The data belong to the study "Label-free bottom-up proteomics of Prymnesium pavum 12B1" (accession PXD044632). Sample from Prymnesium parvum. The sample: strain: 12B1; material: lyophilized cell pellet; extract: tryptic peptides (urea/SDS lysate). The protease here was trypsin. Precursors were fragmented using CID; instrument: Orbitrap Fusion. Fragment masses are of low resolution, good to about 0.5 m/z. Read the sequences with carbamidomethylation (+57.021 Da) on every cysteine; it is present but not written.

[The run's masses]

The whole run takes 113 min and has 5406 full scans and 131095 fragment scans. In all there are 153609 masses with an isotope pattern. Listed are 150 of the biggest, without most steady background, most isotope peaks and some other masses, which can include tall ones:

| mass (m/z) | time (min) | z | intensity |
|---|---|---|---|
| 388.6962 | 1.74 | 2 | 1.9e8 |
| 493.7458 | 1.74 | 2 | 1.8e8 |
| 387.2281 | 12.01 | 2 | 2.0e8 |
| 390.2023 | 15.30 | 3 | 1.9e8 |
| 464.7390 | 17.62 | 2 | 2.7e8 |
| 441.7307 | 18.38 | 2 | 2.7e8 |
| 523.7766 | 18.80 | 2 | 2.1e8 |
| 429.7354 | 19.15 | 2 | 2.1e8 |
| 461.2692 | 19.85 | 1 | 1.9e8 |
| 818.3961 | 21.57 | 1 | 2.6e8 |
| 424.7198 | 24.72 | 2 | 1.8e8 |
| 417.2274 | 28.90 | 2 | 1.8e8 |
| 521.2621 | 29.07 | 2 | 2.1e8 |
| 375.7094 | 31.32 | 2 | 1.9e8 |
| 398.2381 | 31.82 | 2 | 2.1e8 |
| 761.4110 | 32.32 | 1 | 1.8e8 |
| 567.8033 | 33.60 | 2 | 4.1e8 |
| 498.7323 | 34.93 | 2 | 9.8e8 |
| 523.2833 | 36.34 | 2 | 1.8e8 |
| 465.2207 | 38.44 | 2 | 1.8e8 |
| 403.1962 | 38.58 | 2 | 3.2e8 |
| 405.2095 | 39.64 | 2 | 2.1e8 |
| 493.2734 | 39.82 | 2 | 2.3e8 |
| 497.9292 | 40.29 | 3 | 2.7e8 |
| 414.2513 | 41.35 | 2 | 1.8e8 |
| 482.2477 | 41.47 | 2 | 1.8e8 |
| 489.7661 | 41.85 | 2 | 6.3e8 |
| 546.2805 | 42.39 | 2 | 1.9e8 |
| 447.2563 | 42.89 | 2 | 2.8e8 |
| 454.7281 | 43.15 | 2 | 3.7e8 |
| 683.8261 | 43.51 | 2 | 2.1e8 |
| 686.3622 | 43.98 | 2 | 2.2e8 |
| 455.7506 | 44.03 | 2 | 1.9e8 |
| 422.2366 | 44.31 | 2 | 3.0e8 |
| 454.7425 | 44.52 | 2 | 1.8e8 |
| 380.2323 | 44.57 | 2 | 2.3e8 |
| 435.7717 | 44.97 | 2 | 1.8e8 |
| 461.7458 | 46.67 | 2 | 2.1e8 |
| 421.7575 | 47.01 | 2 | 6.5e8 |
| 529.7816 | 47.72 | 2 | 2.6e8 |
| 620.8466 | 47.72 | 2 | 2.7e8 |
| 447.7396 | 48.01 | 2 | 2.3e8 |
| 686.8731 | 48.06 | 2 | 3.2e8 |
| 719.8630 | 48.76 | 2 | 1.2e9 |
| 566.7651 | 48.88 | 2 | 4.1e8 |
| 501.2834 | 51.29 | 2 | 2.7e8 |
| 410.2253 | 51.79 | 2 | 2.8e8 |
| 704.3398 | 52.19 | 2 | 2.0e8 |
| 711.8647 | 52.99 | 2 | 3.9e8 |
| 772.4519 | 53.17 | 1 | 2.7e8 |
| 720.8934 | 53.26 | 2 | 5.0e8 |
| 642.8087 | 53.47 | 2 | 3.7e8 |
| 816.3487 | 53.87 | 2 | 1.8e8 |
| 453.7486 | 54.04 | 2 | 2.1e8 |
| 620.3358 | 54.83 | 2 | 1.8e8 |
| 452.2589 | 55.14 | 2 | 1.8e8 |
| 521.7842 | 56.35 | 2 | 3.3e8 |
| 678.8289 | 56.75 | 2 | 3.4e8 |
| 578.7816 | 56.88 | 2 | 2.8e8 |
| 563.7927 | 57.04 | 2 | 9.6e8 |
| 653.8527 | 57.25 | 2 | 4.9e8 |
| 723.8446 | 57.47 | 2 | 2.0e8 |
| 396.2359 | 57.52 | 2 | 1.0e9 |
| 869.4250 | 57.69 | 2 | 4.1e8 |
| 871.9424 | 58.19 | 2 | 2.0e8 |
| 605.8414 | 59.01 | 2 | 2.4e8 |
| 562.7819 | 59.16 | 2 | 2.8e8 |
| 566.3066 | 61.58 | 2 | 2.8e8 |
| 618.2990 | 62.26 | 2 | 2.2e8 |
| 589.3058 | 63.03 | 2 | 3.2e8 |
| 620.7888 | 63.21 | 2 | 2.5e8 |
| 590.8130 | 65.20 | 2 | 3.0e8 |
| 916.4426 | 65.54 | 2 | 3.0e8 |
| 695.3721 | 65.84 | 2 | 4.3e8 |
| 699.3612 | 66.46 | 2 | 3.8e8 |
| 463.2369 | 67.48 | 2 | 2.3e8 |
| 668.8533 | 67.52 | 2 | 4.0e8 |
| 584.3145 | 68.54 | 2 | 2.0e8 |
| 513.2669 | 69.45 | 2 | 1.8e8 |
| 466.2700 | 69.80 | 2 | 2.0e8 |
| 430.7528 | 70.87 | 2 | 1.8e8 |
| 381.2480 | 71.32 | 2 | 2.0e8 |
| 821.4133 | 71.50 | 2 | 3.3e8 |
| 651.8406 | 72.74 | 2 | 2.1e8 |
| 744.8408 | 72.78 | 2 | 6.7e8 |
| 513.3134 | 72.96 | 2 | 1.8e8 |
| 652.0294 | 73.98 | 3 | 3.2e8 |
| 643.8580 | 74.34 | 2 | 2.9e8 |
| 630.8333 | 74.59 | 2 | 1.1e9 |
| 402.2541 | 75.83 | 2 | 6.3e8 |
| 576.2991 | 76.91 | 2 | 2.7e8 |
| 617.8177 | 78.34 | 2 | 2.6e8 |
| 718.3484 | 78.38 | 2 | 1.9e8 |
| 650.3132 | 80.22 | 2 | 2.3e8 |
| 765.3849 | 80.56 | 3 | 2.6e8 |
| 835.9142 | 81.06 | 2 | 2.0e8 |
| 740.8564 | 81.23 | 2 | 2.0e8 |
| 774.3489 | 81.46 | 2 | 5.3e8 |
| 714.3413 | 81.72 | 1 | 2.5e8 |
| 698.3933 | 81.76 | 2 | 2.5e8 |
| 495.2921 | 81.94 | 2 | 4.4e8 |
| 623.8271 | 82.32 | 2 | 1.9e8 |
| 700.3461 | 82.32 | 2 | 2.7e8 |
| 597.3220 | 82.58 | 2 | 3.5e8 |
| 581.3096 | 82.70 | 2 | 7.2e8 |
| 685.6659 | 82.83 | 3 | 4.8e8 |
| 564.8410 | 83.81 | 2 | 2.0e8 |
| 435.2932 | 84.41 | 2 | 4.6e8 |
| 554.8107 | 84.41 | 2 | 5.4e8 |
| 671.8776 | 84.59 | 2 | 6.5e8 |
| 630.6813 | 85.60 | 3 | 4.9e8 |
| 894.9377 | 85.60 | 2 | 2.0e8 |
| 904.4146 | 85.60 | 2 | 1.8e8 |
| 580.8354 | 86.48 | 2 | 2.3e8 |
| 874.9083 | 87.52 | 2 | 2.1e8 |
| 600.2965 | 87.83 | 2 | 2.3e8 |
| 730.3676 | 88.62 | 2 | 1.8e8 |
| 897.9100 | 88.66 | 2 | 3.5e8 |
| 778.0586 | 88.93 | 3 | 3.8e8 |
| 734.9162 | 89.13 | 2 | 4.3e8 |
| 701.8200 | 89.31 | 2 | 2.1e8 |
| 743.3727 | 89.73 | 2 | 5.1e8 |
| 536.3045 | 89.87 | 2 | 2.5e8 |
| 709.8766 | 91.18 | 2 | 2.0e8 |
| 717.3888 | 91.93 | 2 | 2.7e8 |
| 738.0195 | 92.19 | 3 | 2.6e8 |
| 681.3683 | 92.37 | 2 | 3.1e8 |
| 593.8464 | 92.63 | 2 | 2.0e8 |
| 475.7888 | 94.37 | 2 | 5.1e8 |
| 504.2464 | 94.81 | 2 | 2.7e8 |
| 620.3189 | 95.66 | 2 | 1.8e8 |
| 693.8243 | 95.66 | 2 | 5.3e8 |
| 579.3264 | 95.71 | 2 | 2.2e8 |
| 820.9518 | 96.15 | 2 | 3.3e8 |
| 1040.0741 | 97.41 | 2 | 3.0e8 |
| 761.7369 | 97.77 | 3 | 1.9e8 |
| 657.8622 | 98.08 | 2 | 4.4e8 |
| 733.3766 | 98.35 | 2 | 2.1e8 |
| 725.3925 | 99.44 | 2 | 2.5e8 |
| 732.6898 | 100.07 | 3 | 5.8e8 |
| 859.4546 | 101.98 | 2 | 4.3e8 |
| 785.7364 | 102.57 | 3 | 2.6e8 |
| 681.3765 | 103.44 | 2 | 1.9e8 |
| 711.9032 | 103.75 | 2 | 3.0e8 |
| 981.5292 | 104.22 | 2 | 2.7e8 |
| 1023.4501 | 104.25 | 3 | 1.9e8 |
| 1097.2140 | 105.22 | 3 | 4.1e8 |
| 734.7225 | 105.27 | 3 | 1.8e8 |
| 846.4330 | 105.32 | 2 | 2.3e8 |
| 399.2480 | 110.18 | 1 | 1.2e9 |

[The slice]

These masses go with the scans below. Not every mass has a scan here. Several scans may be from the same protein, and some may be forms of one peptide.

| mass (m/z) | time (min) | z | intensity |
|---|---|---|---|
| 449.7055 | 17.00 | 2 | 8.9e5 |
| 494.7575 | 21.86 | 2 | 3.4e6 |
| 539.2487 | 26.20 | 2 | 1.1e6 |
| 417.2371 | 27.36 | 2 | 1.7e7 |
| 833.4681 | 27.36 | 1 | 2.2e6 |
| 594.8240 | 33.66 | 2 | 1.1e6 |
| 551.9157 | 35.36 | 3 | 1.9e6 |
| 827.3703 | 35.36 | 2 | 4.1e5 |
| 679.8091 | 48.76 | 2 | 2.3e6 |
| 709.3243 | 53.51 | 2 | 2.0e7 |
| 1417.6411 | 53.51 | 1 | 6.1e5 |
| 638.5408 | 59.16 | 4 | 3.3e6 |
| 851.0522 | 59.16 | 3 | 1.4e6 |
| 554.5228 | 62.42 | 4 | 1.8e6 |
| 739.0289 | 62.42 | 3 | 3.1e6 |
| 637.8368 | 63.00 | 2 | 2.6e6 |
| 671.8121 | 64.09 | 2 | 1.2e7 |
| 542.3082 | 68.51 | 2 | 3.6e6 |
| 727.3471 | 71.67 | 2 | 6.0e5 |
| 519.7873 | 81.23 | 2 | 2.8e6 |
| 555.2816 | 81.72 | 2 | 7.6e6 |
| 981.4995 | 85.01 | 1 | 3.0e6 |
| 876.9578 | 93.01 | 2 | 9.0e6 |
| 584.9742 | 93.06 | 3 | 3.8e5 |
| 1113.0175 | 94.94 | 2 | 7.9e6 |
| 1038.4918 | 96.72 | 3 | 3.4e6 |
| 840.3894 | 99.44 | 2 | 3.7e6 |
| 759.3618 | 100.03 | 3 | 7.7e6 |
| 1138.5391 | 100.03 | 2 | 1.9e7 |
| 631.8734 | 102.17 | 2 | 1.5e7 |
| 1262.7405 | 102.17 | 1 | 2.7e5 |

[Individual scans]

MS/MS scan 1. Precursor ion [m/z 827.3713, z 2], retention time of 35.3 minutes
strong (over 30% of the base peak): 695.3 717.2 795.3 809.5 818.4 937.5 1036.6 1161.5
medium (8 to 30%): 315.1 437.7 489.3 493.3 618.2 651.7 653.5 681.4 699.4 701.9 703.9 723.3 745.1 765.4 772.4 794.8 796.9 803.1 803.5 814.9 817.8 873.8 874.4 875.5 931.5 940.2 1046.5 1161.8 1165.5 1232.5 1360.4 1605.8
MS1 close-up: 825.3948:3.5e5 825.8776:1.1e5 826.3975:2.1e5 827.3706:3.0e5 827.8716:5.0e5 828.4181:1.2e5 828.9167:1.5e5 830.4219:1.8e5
Assignment: YTSHEVTIDDAQM[+15.9949]K
Confidence in the match: secure, 99%
Explained peaks:
mz,ion
489.3,b(4)
493.3,y(4)
618.2,b(5)
651.7,y(11)(2+)
695.3,y(12)(2+)
699.4,b(6)-18
717.2,b(6)
723.3,y(6)
931.5,b(8)
937.5,y(8)
1036.6,y(9)
1046.5,b(9)
1161.5,b(10)
1165.5,y(10)
1232.5,b(11)

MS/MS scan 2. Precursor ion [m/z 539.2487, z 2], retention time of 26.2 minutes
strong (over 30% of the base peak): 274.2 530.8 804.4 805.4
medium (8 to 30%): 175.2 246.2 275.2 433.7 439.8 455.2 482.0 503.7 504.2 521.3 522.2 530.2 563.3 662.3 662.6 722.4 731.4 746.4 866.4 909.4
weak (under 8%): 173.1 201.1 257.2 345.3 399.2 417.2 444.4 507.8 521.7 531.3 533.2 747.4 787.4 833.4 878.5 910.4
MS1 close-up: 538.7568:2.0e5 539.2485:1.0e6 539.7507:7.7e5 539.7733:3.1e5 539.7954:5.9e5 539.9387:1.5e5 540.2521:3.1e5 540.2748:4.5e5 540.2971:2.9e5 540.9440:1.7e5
Assignment: APYNENDVR
Confidence in the match: secure, 99%
Explained peaks:
mz,ion
175.2,y(1)
257.2,y(2)-17
274.2,y(2)
455.2,y(7)(2+)
503.7,y(8)(2+)
530.2,parent-18(2+)
746.4,y(6)
747.4,y(6) isotope
787.4,b(7)-17
804.4,b(7)
805.4,b(7) isotope
909.4,y(7)
910.4,y(7) isotope

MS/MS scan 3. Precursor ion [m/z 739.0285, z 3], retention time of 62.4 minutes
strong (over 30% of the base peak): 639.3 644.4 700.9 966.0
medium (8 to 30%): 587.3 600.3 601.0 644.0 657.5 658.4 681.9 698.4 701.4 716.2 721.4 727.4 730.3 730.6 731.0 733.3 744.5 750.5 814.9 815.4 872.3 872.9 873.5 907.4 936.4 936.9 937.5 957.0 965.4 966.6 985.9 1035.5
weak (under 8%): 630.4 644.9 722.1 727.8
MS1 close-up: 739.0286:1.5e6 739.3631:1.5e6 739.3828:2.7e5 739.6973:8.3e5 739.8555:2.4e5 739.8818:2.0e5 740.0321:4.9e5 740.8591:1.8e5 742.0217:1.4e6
Assignment: DGLGEDEGKDRQEELQAVVK
Confidence in the match: secure, 99%
Explained peaks:
mz,ion
587.3,b(6)
600.3,y(10)(2+)
639.3,y(6)-18
644.4,y(17)(3+)
657.5,y(6) or b(18)(3+)
700.9,y(19)(3+)
716.2,b(7)
722.1,y(12)(2+)
733.3,parent-18(3+)
750.5,y(13)(2+)
814.9,y(14)(2+)
936.9,y(16)(2+)
966.0,y(17)(2+)

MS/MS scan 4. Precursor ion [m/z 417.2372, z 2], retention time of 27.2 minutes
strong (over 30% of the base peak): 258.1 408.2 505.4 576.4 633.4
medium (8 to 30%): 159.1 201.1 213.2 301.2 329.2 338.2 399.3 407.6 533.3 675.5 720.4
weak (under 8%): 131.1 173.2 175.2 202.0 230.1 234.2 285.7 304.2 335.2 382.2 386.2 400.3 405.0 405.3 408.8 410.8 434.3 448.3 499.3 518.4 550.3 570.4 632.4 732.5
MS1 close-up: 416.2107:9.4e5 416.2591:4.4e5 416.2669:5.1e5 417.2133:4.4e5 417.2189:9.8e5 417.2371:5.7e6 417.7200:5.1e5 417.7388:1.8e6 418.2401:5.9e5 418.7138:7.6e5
Assignment: TGVAGLTSK
Confidence in the match: secure, 99%
Explained peaks:
mz,ion
131.1,a(2)
159.1,b(2)
230.1,a(3)
234.2,y(2)
258.1,b(3)
301.2,a(4)
329.2,b(4)
335.2,y(3)
338.2,y(7)(2+)
386.2,b(5)
408.2,parent-18(2+)
448.3,y(4)
499.3,b(6)
505.4,y(5)
576.4,y(6)
675.5,y(7)
732.5,y(8)

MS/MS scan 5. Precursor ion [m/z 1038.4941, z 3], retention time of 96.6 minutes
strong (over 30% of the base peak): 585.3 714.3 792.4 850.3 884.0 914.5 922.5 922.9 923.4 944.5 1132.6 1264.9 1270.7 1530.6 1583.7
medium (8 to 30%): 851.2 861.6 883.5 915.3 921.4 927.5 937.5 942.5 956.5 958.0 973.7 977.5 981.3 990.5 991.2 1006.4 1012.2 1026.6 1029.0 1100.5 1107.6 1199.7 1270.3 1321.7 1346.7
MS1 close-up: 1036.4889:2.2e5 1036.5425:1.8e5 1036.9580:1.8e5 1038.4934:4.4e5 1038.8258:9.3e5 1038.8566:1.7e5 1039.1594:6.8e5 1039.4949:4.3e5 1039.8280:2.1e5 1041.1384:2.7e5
Assignment: VFSPSAGDKYFAPYPEDGDGVSIEPLNGGK
Confidence in the match: uncertain, 60%
Competing matches: something unlisted (uncertain, 40%)
Explained peaks:
mz,ion
585.3,y(6)
714.3,y(7)
792.4,y(16)(2+)
914.5,y(9)
922.5,y(18)(2+)
927.5,b(17)-18(2+) or y(27)(3+)
958.0,y(19)(2+)
1100.5,b(21)(2+)
1199.7,b(11)
1264.9,b(24)(2+)
1270.7,b(12)
1530.6,b(14)
1583.7,y(16)

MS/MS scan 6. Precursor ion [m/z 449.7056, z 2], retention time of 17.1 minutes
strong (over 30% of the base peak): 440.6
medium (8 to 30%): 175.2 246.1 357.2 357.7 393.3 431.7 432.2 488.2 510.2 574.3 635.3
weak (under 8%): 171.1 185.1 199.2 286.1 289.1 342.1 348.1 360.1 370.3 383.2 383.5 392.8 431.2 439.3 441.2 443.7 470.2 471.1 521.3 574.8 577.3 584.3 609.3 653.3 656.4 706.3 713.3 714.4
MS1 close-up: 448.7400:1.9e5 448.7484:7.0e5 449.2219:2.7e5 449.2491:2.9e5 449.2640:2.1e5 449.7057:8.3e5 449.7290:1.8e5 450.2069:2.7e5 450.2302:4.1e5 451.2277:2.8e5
Assignment: ETM[+15.9949]QFAR
Confidence in the match: favoured, 75%
Competing matches: something unlisted (outside chance, 25%)
Explained peaks:
mz,ion
175.2,y(1)
246.1,y(2)
360.1,b(3)-18
393.3,y(3)
440.6,parent-18(2+)
488.2,b(4)-18
521.3,y(4)
635.3,b(5)-18
653.3,b(5)
706.3,b(6)-18

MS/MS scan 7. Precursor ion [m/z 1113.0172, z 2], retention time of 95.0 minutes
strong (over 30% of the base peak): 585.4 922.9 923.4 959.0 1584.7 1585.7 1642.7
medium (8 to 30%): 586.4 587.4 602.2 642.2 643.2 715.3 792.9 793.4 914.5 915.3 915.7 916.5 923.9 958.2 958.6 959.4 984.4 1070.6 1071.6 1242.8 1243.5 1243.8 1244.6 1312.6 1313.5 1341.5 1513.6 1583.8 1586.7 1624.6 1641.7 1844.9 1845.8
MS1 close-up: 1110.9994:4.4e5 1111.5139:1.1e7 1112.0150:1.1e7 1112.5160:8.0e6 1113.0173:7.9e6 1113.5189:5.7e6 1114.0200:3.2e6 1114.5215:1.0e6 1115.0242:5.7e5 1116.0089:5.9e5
Assignment: YFAPYPEDGDGVSIEPLNGGK
Confidence in the match: probable, 90%
Explained peaks:
mz,ion
585.4,y(6)
586.4,y(6) isotope
642.2,b(5)
914.5,y(9)
915.3,y(9) isotope
922.9,y(18)(2+)
958.2,y(19)(2+)
1070.6,y(11)
1242.8,y(13)
1583.8,y(16)

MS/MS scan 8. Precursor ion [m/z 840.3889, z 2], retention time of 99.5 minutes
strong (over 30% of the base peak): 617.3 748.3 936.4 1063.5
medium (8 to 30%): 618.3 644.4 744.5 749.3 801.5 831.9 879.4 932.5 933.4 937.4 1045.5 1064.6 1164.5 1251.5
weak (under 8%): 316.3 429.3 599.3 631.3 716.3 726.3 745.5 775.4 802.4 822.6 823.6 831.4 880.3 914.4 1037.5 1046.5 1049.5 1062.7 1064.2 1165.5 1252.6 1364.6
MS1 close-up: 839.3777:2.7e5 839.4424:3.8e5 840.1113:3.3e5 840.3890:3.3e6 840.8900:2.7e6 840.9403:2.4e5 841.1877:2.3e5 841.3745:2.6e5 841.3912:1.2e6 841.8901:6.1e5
Assignment: ALMLSDLGMMPSNDGK
Confidence in the match: secure, 99%
Explained peaks:
mz,ion
316.3,b(3)
429.3,b(4)
599.3,y(6)-18
617.3,y(6)
618.3,y(6) isotope
631.3,b(6)
716.3,a(7)
726.3,b(7)-18
744.5,b(7)
745.5,b(7) isotope
748.3,y(7)
749.3,y(7) isotope
801.5,b(8)
802.4,b(8) isotope
831.4,parent-18(2+)
879.4,y(8)
880.3,y(8) isotope
914.4,b(9)-18
932.5,b(9)
933.4,b(9) isotope
936.4,y(9)
937.4,y(9) isotope
1045.5,b(10)-18
1046.5,b(10)-18 isotope
1049.5,y(10)
1063.5,b(10)
1164.5,y(11)
1165.5,y(11) isotope
1251.5,y(12)
1252.6,y(12) isotope
1364.6,y(13)

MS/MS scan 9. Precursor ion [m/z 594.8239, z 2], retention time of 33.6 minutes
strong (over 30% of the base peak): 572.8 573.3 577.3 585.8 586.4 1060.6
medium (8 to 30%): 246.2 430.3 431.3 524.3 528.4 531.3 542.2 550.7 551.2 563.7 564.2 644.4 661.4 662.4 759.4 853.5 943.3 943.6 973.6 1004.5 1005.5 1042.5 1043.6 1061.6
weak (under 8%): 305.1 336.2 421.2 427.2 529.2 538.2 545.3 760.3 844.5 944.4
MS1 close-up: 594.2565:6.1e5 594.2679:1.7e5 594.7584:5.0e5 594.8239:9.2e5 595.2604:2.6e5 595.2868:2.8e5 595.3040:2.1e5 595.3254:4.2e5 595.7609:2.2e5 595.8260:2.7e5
Assignment: KSEAEVDAIVK
Confidence in the match: secure, 99%
Explained peaks:
mz,ion
246.2,y(2)
430.3,y(4)
528.4,y(5)-17 or b(5)-17
585.8,parent-18(2+)
644.4,y(6)
759.4,b(7)
760.3,b(7) isotope
844.5,y(8)
943.3,b(9)
973.6,y(9)
1042.5,b(10)
1060.6,y(10)
1061.6,y(10) isotope

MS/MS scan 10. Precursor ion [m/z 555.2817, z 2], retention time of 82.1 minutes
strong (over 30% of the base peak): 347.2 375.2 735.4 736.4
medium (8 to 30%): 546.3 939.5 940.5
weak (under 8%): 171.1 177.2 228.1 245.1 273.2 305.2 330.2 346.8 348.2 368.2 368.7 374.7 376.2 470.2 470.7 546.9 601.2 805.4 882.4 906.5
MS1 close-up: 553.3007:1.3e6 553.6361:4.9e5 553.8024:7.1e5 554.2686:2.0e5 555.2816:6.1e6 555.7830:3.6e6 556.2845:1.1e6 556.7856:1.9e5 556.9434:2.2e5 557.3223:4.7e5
Assignment: GIGFPEGFTGK
Confidence in the match: secure, 99%
Explained peaks:
mz,ion
171.1,b(2)
228.1,b(3)
305.2,y(3)
347.2,a(4)
368.2,y(7)(2+)
375.2,b(4)
376.2,b(4) isotope
470.2,y(9)(2+)
546.3,parent-18(2+)
735.4,y(7)
736.4,y(7) isotope
805.4,b(8)
906.5,b(9)
939.5,y(9)
940.5,y(9) isotope

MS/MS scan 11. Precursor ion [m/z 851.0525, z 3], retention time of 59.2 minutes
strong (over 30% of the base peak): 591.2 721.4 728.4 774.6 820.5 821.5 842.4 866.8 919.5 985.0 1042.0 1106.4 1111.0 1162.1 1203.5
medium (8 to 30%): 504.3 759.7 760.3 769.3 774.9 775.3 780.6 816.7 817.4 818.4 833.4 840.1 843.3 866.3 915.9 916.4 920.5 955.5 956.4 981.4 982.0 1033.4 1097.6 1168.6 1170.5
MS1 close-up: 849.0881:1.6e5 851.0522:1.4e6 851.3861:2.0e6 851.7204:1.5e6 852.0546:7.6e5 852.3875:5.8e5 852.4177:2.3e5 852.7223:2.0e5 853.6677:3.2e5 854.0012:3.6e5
Assignment: VLQENHVVNGCCWLNHSGDNAK
Confidence in the match: secure, 99%
Explained peaks:
mz,ion
504.3,y(5)
591.2,y(6)
721.4,b(6)
728.4,y(7)
759.7,y(13)(2+)
780.6,y(20)(3+)
816.7,y(14)(2+)
820.5,b(7)
842.4,y(8)
843.3,y(8) isotope
866.8,y(15)(2+)
915.9,y(16)(2+)
919.5,b(8)
920.5,b(8) isotope
955.5,y(9)
956.4,y(9) isotope
981.4,b(16)(2+)
1033.4,b(9) or y(18)-17(2+)
1106.4,y(19)(2+)
1111.0,b(19)(2+)
1170.5,y(20)(2+)

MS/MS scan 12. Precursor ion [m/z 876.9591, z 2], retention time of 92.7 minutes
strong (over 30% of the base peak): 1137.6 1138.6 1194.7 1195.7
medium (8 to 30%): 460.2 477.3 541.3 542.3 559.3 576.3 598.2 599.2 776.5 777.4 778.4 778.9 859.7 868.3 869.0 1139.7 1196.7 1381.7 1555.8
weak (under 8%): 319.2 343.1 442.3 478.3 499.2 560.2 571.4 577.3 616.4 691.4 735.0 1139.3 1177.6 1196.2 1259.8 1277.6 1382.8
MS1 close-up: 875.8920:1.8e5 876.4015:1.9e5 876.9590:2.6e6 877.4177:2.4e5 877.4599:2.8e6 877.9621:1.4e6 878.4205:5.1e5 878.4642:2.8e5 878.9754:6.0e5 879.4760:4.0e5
Assignment: VVSSWGPYTSIVGTATK
Confidence in the match: probable, 90%
Explained peaks:
mz,ion
319.2,y(3)
460.2,y(5)-17
477.3,y(5)
541.3,b(5)-18
559.3,b(5)
576.3,y(6)
577.3,y(6) isotope
598.2,y(12)(2+) or b(6)-18
616.4,b(6)
776.5,y(8)
778.4,y(15)(2+)
868.3,parent-18(2+)
1137.6,y(11)
1194.7,y(12)
1259.8,b(12)-17

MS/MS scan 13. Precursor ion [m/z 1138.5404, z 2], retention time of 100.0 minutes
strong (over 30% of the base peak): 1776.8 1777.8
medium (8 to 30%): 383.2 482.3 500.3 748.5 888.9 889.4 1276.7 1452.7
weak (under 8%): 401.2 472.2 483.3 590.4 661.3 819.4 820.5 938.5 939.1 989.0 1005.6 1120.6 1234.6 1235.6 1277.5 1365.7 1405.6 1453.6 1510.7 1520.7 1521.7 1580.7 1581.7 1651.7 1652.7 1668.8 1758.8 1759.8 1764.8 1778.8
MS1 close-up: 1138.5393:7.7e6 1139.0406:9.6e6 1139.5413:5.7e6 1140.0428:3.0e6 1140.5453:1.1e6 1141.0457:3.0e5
Assignment: AEVTVPVQSMNDWASAGSDLAK
Confidence in the match: secure, 99%
Explained peaks:
mz,ion
383.2,b(4)-18
401.2,b(4)
472.2,a(5)
482.3,b(5)-18
500.3,b(5)
590.4,y(6)
661.3,y(7)
748.5,y(8)
819.4,y(9)
820.5,y(9) isotope
888.9,y(17)(2+)
938.5,y(18)(2+)
989.0,y(19)(2+)
1005.6,y(10)
1120.6,y(11)
1234.6,y(12)
1235.6,y(12) isotope
1365.7,y(13)
1452.7,y(14)
1453.6,y(14) isotope
1510.7,b(14)-18
1580.7,y(15)
1581.7,y(15) isotope
1668.8,b(16)-18
1758.8,y(17)-18
1776.8,y(17)
1777.8,y(17) isotope

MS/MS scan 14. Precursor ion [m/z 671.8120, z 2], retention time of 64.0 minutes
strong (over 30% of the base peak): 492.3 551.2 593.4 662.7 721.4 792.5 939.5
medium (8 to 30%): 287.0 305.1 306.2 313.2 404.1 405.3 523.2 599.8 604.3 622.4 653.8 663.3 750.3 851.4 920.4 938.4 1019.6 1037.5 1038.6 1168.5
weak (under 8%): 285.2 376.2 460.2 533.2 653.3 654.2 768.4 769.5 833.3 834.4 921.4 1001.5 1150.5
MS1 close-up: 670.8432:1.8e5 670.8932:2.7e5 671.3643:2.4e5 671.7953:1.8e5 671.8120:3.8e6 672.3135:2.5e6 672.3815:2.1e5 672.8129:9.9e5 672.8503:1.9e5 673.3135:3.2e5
Assignment: GSCVFAQTSVMR
Confidence in the match: secure, 99%
Explained peaks:
mz,ion
287.0,b(3)-18
305.1,b(3)
306.2,y(2)
376.2,a(4)
404.1,b(4)
405.3,y(3)
492.3,y(4)
523.2,a(5)
533.2,b(5)-18
551.2,b(5)
593.4,y(5)
599.8,y(10)(2+)
604.3,b(6)-18
622.4,b(6)
662.7,parent-18(2+)
721.4,y(6)
750.3,b(7)
792.5,y(7)
833.3,b(8)-18
851.4,b(8)
920.4,b(9)-18
938.4,b(9)
939.5,y(8)
1019.6,b(10)-18
1037.5,b(10)
1038.6,y(9)
1150.5,b(11)-18
1168.5,b(11)

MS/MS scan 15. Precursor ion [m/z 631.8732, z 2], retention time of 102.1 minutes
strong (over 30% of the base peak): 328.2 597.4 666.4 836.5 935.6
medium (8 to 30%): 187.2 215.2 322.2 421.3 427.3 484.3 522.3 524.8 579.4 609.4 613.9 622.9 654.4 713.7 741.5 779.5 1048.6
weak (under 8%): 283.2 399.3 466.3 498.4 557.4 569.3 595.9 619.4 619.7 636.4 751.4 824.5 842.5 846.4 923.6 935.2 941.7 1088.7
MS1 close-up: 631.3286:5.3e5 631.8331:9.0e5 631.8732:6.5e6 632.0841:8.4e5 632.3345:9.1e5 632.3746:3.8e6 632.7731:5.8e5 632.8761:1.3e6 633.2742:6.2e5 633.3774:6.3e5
Assignment: TLLVGLGSTVFR
Confidence in the match: secure, 99%
Explained peaks:
mz,ion
187.2,a(2)
215.2,b(2)
322.2,y(2)
328.2,b(3)
399.3,a(4)
421.3,y(3)
427.3,b(4)
466.3,b(5)-18
484.3,b(5)
522.3,y(4)
524.8,y(10)(2+)
569.3,a(6)
579.4,b(6)-18
597.4,b(6)
609.4,y(5)
622.9,parent-18(2+)
636.4,b(7)-18
654.4,b(7)
666.4,y(6)
741.5,b(8)
779.5,y(7)
824.5,b(9)-18
836.5,y(8)
842.5,b(9)
923.6,b(10)-18
935.6,y(9)
941.7,b(10)
1048.6,y(10)
1088.7,b(11)

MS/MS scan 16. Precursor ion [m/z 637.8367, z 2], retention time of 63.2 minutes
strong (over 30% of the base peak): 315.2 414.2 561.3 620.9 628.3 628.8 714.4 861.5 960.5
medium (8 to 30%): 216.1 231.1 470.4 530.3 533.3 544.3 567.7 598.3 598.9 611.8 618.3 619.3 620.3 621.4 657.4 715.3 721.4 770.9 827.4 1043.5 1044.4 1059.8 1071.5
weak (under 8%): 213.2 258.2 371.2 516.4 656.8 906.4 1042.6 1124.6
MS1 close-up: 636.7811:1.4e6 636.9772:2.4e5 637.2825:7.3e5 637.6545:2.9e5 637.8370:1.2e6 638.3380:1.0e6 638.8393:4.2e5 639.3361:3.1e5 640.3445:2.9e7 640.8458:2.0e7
Assignment: TNVVFGPEQVGK
Confidence in the match: secure, 99%
Explained peaks:
mz,ion
216.1,b(2)
315.2,b(3)
414.2,b(4)
530.3,y(10)(2+)
533.3,a(5)
544.3,b(5)-17
561.3,b(5)
618.3,b(6)
628.8,parent-18(2+)
657.4,y(6)
714.4,y(7)
715.3,y(7) isotope
827.4,b(8)-17
861.5,y(8)
960.5,y(9)
1042.6,y(10)-17
1071.5,b(10)

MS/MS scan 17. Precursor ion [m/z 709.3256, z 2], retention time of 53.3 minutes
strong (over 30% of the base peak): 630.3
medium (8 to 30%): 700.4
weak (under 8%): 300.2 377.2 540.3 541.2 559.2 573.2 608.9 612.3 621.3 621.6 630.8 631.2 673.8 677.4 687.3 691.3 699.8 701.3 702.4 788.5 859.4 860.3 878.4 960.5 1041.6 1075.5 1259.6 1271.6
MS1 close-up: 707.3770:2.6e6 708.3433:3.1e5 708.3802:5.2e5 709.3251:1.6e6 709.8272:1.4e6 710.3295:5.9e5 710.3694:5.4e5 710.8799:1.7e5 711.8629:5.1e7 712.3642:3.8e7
Assignment: ASPSDTATFYTEK
Confidence in the match: secure, 99%
Explained peaks:
mz,ion
377.2,y(3)
540.3,y(4)
612.3,b(7)-18
621.3,y(11)-18(2+)
630.3,b(7)
673.8,y(12)(2+)
687.3,y(5)
700.4,parent-18(2+)
788.5,y(6)
859.4,y(7)
860.3,y(7) isotope
878.4,b(9)
960.5,y(8)
1075.5,y(9)
1259.6,y(11)
1271.6,b(12)

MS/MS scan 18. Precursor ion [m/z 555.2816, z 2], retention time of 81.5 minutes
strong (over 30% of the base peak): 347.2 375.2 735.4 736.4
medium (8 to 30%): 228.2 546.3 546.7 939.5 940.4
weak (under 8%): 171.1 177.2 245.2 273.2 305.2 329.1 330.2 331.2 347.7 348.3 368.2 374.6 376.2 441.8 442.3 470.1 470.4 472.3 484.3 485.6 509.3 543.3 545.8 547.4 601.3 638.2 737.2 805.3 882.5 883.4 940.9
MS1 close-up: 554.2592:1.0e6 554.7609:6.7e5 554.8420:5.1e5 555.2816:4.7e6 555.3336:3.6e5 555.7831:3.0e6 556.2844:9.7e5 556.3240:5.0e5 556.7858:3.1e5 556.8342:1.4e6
The same precursor as scan 10. Recurring here: that scan's b(2), b(3), b(4), y(3), y(7), y(7)(2+), y(9) and y(9)(2+).
Assignment: GIGFPEGFTGK
Confidence in the match: secure, 99%
Explained peaks:
mz,ion
171.1,b(2)
228.2,b(3)
305.2,y(3)
347.2,a(4)
368.2,y(7)(2+)
375.2,b(4)
376.2,b(4) isotope
441.8,y(8)(2+)
470.4,y(9)(2+)
472.3,b(5)
509.3,y(5)
546.3,parent-18(2+)
601.3,b(6)
735.4,y(7)
736.4,y(7) isotope
882.5,y(8)
883.4,y(8) isotope
939.5,y(9)
940.4,y(9) isotope

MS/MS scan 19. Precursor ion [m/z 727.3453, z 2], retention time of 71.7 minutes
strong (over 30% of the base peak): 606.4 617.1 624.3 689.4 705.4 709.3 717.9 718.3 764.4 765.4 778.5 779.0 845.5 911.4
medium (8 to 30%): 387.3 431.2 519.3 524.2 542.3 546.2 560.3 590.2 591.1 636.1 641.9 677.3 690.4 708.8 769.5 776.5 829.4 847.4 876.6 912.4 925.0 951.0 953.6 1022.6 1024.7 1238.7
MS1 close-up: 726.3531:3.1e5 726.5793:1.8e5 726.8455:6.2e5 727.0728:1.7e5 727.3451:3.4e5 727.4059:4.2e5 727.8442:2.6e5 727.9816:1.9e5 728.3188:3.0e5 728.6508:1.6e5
Assignment: EVEALFSASDSAAR via the M+1 peak
Confidence in the match: probable, 85%
Competing matches: something unlisted (outside chance, 15%)
Explained peaks:
mz,ion
387.3,y(4)-17
519.3,y(5)
524.2,b(5)-18
542.3,b(5)
606.4,y(6)
677.3,y(7)
689.4,b(6)
690.4,b(6) isotope
717.9,parent-18(2+)
764.4,y(8)
765.4,y(8) isotope
776.5,b(7)
829.4,b(8)-18
847.4,b(8)
911.4,y(9)
912.4,y(9) isotope
1024.7,y(10)

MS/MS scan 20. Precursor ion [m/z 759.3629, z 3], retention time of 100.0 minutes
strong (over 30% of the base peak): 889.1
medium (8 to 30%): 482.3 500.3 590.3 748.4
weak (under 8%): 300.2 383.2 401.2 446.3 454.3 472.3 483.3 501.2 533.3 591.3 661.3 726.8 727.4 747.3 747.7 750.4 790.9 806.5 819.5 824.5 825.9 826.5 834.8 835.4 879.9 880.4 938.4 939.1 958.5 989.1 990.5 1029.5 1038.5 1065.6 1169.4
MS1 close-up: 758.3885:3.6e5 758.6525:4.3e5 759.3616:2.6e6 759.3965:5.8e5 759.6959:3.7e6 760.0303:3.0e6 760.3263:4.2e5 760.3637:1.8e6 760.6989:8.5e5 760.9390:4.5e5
Same neutral mass as scan 13, at another charge and at about the same time. Recurring here: that scan's b(5), y(6), y(7), y(8), y(9), y(17)(2+), y(18)(2+) and y(19)(2+).
Assignment: AEVTVPVQSMNDWASAGSDLAK
Confidence in the match: secure, 99%
Explained peaks:
mz,ion
300.2,b(3)
383.2,b(4)-18
401.2,b(4)
446.3,y(4)
482.3,b(5)-18
483.3,b(5)-18 isotope
500.3,b(5)
501.2,b(5) isotope
533.3,y(5)
590.3,y(6)
591.3,y(6) isotope
661.3,y(7)
726.8,y(14)(2+)
748.4,y(8)
790.9,y(15)(2+)
806.5,b(8)-18
819.5,y(9)
824.5,b(8)
879.9,y(17)-18(2+)
889.1,y(17)(2+)
938.4,y(18)(2+)
989.1,y(19)(2+)
1065.6,b(21)(2+)

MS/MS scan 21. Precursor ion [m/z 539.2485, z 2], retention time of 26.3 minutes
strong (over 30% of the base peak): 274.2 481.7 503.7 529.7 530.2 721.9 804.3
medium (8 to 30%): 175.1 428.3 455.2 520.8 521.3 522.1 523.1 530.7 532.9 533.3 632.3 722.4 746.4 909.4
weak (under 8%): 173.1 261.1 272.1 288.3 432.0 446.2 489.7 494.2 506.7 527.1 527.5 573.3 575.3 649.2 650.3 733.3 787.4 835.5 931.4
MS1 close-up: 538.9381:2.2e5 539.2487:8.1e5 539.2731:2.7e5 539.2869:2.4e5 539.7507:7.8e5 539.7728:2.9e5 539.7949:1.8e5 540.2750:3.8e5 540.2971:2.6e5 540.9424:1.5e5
The same precursor as scan 2 and at about the same time. Recurring here: that scan's b(7), y(1), y(2), y(6), y(7), y(7)(2+) and y(8)(2+).
Assignment: APYNENDVR
Confidence in the match: secure, 99%
Explained peaks:
mz,ion
175.1,y(1)
274.2,y(2)
428.3,b(4)-18
446.2,b(4)
455.2,y(7)(2+)
503.7,y(8)(2+)
530.2,parent-18(2+)
575.3,b(5)
632.3,y(5)
746.4,y(6)
787.4,b(7)-17
804.3,b(7)
909.4,y(7)

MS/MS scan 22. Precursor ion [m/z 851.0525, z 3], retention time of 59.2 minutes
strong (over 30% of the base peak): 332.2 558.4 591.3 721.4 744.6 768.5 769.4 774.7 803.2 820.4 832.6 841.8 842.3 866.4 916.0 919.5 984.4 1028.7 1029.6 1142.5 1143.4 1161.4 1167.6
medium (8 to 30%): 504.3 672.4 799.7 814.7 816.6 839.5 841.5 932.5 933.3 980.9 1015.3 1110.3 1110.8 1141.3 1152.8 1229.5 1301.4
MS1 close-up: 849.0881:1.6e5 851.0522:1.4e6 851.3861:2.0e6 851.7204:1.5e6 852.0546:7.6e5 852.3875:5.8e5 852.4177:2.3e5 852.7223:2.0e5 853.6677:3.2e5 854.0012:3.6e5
The same precursor as scan 11 and at about the same time. The peaks in common include that scan's b(8), b(16)(2+), y(5), y(6), y(8), y(14)(2+), y(15)(2+) and y(16)(2+).
Assignment: VLQENHVVNGCCWLNHSGDNAK
Confidence in the match: secure, 99%
Explained peaks:
mz,ion
332.2,y(3)
504.3,y(5)
591.3,y(6)
721.4,b(6)
816.6,y(14)(2+)
820.4,b(7)
842.3,y(8)
866.4,y(15)(2+)
916.0,y(16)(2+)
919.5,b(8)
980.9,b(16)(2+)
984.4,y(17)(2+)
1110.3,b(19)(2+)
1167.6,b(20)(2+)
1301.4,y(11)

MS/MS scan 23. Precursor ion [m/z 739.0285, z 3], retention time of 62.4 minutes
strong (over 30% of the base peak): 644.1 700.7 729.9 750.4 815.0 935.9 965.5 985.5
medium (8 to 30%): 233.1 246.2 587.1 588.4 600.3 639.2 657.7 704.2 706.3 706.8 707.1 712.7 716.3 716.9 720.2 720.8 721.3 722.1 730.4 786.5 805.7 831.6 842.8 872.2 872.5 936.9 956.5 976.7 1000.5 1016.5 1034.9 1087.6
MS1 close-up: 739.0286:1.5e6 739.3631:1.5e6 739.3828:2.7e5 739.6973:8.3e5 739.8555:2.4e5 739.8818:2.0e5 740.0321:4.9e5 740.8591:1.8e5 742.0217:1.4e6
Same precursor as scan 3 and at about the same time. Shared peaks include that scan's b(7), y(10)(2+), y(13)(2+), y(14)(2+), y(17)(2+), y(17)(3+) and y(19)(3+).
Assignment: DGLGEDEGKDRQEELQAVVK
Confidence in the match: secure, 99%
Explained peaks:
mz,ion
246.2,y(2)
587.1,b(6) or b(11)(2+)
600.3,y(10)(2+)
644.1,y(17)(3+)
700.7,y(19)(3+)
706.3,b(13)-18(2+)
716.3,b(7)
750.4,y(13)(2+)
786.5,y(7)
815.0,y(14)(2+)
872.5,y(15)(2+)
935.9,b(17)(2+)
965.5,y(17)(2+)
976.7,b(18)-18(2+)
985.5,b(18)(2+)
1016.5,b(10)
1034.9,b(19)(2+)

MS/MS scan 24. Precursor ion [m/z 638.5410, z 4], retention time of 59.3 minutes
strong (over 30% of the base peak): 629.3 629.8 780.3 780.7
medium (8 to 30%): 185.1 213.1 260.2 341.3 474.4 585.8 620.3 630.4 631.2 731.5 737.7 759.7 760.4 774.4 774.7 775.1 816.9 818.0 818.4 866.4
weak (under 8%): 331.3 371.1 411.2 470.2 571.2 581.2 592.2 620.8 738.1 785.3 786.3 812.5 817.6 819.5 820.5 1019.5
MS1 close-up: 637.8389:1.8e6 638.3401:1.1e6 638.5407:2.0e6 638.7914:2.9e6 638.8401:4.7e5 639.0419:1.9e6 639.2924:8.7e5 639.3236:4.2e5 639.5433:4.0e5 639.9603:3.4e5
The same neutral mass as scan 11, in a different charge state and at about the same time. The peaks in common include scan 11's y(13)(2+), y(14)(2+), y(15)(2+) and y(20)(3+).
Assignment: VLQENHVVNGCCWLNHSGDNAK
Confidence in the match: probable, 90%
Explained peaks:
mz,ion
185.1,a(2)
213.1,b(2)
341.3,b(3)
470.2,b(4)
571.2,y(10)(2+)
731.5,y(12)(2+)
737.7,y(19)(3+)
759.7,y(13)(2+)
780.3,y(20)(3+)
816.9,y(14)(2+)
818.4,y(21)(3+)
866.4,y(15)(2+)

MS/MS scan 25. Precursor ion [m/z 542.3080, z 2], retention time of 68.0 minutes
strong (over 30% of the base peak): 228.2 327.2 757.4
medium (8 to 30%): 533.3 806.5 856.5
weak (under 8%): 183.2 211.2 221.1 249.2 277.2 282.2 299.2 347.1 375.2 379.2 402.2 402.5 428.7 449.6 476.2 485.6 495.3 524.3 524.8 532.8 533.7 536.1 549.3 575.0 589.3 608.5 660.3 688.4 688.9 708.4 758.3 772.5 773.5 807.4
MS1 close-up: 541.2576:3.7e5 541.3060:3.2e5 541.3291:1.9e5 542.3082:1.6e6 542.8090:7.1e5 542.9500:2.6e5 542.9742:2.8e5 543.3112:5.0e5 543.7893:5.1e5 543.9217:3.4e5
Assignment: LNVPALTAER
Confidence in the match: secure, 99%
Explained peaks:
mz,ion
211.2,b(2)-17
228.2,b(2)
299.2,a(3)
327.2,b(3)
375.2,y(3)
476.2,y(4)
495.3,b(5)
533.3,parent-18(2+)
608.5,b(6)
660.3,y(6)
757.4,y(7)
758.3,y(7) isotope
856.5,y(8)

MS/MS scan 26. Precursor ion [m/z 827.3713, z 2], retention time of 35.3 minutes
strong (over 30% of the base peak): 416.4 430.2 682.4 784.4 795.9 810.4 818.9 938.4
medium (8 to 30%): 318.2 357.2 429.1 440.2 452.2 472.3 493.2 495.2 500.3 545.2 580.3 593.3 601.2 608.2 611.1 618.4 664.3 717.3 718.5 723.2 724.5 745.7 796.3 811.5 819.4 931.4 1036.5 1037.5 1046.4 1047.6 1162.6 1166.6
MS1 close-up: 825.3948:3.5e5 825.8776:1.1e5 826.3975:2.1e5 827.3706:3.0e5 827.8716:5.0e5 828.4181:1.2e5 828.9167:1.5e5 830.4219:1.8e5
Same precursor as scan 1 and at about the same time. The peaks in common include scan 1's b(5), b(6), b(8), b(9), y(4), y(6) and y(9).
Assignment: YTSHEVTIDDAQM[+15.9949]K
Confidence in the match: probable, 90%
Explained peaks:
mz,ion
493.2,y(4)
601.2,b(5)-17
608.2,y(5)
618.4,b(5)
717.3,b(6)
723.2,y(6)
931.4,b(8)
1036.5,y(9)
1046.4,b(9)

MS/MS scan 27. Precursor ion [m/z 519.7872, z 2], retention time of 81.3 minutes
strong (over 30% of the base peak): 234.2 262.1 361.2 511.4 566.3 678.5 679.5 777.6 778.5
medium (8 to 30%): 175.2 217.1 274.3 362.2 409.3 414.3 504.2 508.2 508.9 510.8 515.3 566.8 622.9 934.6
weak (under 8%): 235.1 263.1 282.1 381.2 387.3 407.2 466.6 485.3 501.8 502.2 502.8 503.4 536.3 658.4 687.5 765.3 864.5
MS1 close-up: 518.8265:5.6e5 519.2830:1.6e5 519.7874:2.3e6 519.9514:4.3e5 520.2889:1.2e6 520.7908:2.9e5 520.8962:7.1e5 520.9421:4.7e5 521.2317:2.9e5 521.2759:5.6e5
Assignment: NFVYQLVR
Confidence in the match: secure, 99%
Explained peaks:
mz,ion
175.2,y(1)
234.2,a(2)
262.1,b(2)
274.3,y(2)
361.2,b(3)
362.2,b(3) isotope
387.3,y(3)
510.8,parent-18(2+)
515.3,y(4)
678.5,y(5)
679.5,y(5) isotope
765.3,b(6)
777.6,y(6)
778.5,y(6) isotope
864.5,b(7)

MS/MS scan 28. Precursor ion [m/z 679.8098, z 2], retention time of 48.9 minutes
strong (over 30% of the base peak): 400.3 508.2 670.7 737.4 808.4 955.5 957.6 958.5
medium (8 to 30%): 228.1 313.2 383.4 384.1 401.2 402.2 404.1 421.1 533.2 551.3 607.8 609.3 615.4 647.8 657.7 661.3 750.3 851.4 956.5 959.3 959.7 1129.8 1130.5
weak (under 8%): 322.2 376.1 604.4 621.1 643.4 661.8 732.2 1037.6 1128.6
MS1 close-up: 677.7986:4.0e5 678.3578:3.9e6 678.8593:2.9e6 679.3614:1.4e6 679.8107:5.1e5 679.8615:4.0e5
Against scan 14, the neutral mass is about 16.00 Da heavier. Recurring here: scan 14's b(4), b(5), b(7) and b(8). Moved by the same mass: that scan's y(2) to 322.2, y(3) to 421.1, y(4) to 508.2, y(5) to 609.3, y(6) to 737.4.
Assignment: GSCVFAQTSVM[+15.9949]R
Confidence in the match: secure, 99%
Explained peaks:
mz,ion
322.2,y(2)
376.1,a(4)
404.1,b(4)
421.1,y(3)
508.2,y(4)
533.2,b(5)-18
551.3,b(5)
604.4,b(6)-18
607.8,y(10)(2+)
609.3,y(5)
670.7,parent-18(2+)
732.2,b(7)-18
737.4,y(6)
750.3,b(7)
808.4,y(7)
851.4,b(8)
955.5,y(8)
956.5,y(8) isotope

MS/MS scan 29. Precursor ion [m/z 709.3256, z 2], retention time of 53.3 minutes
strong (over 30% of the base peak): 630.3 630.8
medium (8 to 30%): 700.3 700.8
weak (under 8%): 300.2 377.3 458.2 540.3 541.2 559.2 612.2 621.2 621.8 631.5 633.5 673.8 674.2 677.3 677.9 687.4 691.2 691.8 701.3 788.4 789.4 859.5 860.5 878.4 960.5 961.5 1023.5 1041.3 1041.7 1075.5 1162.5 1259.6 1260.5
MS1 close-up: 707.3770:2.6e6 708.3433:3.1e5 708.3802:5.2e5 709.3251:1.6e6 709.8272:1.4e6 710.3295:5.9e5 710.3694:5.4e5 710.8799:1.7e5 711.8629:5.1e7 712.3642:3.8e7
Same precursor as scan 17 and at about the same time. The peaks in common include that scan's y(3), y(4), y(5), y(6), y(7), y(8), y(9) and y(11).
Assignment: ASPSDTATFYTEK
Confidence in the match: secure, 99%
Explained peaks:
mz,ion
377.3,y(3)
458.2,b(5)
540.3,y(4)
559.2,b(6)
630.3,b(7)
687.4,y(5)
700.3,parent-18(2+)
788.4,y(6)
789.4,y(6) isotope
859.5,y(7)
878.4,b(9)
960.5,y(8)
961.5,y(8) isotope
1023.5,b(10)-18
1075.5,y(9)
1259.6,y(11)
1260.5,y(11) isotope

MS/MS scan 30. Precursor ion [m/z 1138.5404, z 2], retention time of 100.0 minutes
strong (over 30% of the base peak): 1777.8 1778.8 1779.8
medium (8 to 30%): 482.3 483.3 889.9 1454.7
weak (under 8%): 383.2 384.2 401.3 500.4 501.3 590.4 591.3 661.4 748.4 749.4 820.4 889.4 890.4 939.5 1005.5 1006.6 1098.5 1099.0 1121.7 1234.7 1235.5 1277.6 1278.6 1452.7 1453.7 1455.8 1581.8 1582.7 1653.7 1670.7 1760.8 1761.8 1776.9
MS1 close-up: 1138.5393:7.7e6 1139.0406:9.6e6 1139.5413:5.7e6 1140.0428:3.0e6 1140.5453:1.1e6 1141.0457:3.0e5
The same precursor as scan 13 and at about the same time. Recurring here: that scan's b(5), y(6), y(7), y(8), y(10), y(12), y(14) and y(17).
Assignment: AEVTVPVQSMNDWASAGSDLAK
Confidence in the match: probable, 90%
Explained peaks:
mz,ion
383.2,b(4)-18
384.2,b(4)-18 isotope
401.3,b(4)
482.3,b(5)-18
500.4,b(5)
590.4,y(6)
661.4,y(7)
748.4,y(8)
1005.5,y(10)
1234.7,y(12)
1452.7,y(14)
1776.9,y(17)

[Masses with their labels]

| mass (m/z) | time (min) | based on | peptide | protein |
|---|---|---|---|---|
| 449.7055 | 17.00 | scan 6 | ETM[+15.9949]QFAR (uncertain) | EF-hand domain-containing protein (A0AB34IHZ3), if the peptide is right |
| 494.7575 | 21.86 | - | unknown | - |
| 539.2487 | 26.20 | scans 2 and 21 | APYNENDVR | Uncharacterized protein (A0AB34J1D2) |
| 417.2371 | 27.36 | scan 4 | TGVAGLTSK | EF-hand domain-containing protein (A0AB34IHZ3) |
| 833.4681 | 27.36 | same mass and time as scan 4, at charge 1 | TGVAGLTSK | EF-hand domain-containing protein (A0AB34IHZ3) |
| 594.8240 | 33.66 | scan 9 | KSEAEVDAIVK | Ribosome recycling factor domain-containing protein (A0AB34IVU5) |
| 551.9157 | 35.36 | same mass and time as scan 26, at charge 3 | YTSHEVTIDDAQM[+15.9949]K | EF-hand domain-containing protein (A0AB34IHZ3) |
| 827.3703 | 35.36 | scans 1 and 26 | YTSHEVTIDDAQM[+15.9949]K | EF-hand domain-containing protein (A0AB34IHZ3) |
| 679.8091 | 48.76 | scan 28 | GSCVFAQTSVM[+15.9949]R | EF-hand domain-containing protein (A0AB34IHZ3) |
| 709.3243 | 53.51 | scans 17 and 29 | ASPSDTATFYTEK | EF-hand domain-containing protein (A0AB34IHZ3) |
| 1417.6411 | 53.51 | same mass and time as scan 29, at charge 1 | ASPSDTATFYTEK | EF-hand domain-containing protein (A0AB34IHZ3) |
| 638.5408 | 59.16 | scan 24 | VLQENHVVNGCCWLNHSGDNAK | EF-hand domain-containing protein (A0AB34IHZ3) |
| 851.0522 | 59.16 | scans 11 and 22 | VLQENHVVNGCCWLNHSGDNAK | EF-hand domain-containing protein (A0AB34IHZ3) |
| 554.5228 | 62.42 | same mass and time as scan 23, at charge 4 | DGLGEDEGKDRQEELQAVVK | Ribosome recycling factor domain-containing protein (A0AB34IVU5) |
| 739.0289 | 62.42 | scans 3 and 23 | DGLGEDEGKDRQEELQAVVK | Ribosome recycling factor domain-containing protein (A0AB34IVU5) |
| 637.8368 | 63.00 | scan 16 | TNVVFGPEQVGK | RmlD-like substrate binding domain-containing protein (A0AB34JZA7) |
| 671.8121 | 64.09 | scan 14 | GSCVFAQTSVMR | EF-hand domain-containing protein (A0AB34IHZ3) |
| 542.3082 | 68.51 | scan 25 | LNVPALTAER | Ribosome recycling factor domain-containing protein (A0AB34IVU5) |
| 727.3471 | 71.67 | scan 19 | EVEALFSASDSAAR via the M+1 peak | Uncharacterized protein (A0AB34J1D2) |
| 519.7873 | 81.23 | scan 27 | NFVYQLVR | RmlD-like substrate binding domain-containing protein (A0AB34JZA7) |
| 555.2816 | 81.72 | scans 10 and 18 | GIGFPEGFTGK | EF-hand domain-containing protein (A0AB34IHZ3) |
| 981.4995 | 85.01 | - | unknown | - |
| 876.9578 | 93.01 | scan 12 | VVSSWGPYTSIVGTATK | EF-hand domain-containing protein (A0AB34IHZ3) |
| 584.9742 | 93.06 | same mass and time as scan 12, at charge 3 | VVSSWGPYTSIVGTATK | EF-hand domain-containing protein (A0AB34IHZ3) |
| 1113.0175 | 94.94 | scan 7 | YFAPYPEDGDGVSIEPLNGGK | EF-hand domain-containing protein (A0AB34IHZ3) |
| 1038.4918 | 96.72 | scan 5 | VFSPSAGDKYFAPYPEDGDGVSIEPLNGGK (uncertain) | EF-hand domain-containing protein (A0AB34IHZ3), if the peptide is right |
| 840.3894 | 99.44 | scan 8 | ALMLSDLGMMPSNDGK | Ribosome recycling factor domain-containing protein (A0AB34IVU5) |
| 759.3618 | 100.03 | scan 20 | AEVTVPVQSMNDWASAGSDLAK | EF-hand domain-containing protein (A0AB34IHZ3) |
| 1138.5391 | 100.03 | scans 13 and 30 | AEVTVPVQSMNDWASAGSDLAK | EF-hand domain-containing protein (A0AB34IHZ3) |
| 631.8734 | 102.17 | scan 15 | TLLVGLGSTVFR | EF-hand domain-containing protein (A0AB34IHZ3) |
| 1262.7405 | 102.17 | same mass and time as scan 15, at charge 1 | TLLVGLGSTVFR | EF-hand domain-containing protein (A0AB34IHZ3) |

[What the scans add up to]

- Scans 1, 4, 7, 10, 11, 12, 13, 14, 15, 17, 18, 20, 22, 24, 26, 28, 29 and 30: 10 peptides of EF-hand domain-containing protein (AB1Y20_013672, A0AB34IHZ3). These scans cover residues 26-38, 182-193, 197-210, 242-263, 308-319, 396-416 and 552-610 of its 677 residues. Scans 5 and 6 may belong here too.
- Scans 2, 19 and 21: 2 peptides of Uncharacterized protein (AB1Y20_006692, A0AB34J1D2). These scans cover residues 385-398 and 507-515 of its 530 residues.
- Scans 3, 8, 9, 23 and 25: 4 peptides of Ribosome recycling factor domain-containing protein (AB1Y20_008078, A0AB34IVU5). These scans cover residues 132-147, 151-160 and 196-226 of its 235 residues.
- Scans 16 and 27: 2 peptides of RmlD-like substrate binding domain-containing protein (AB1Y20_015940, A0AB34JZA7). These scans cover residues 12-31 of its 154 residues.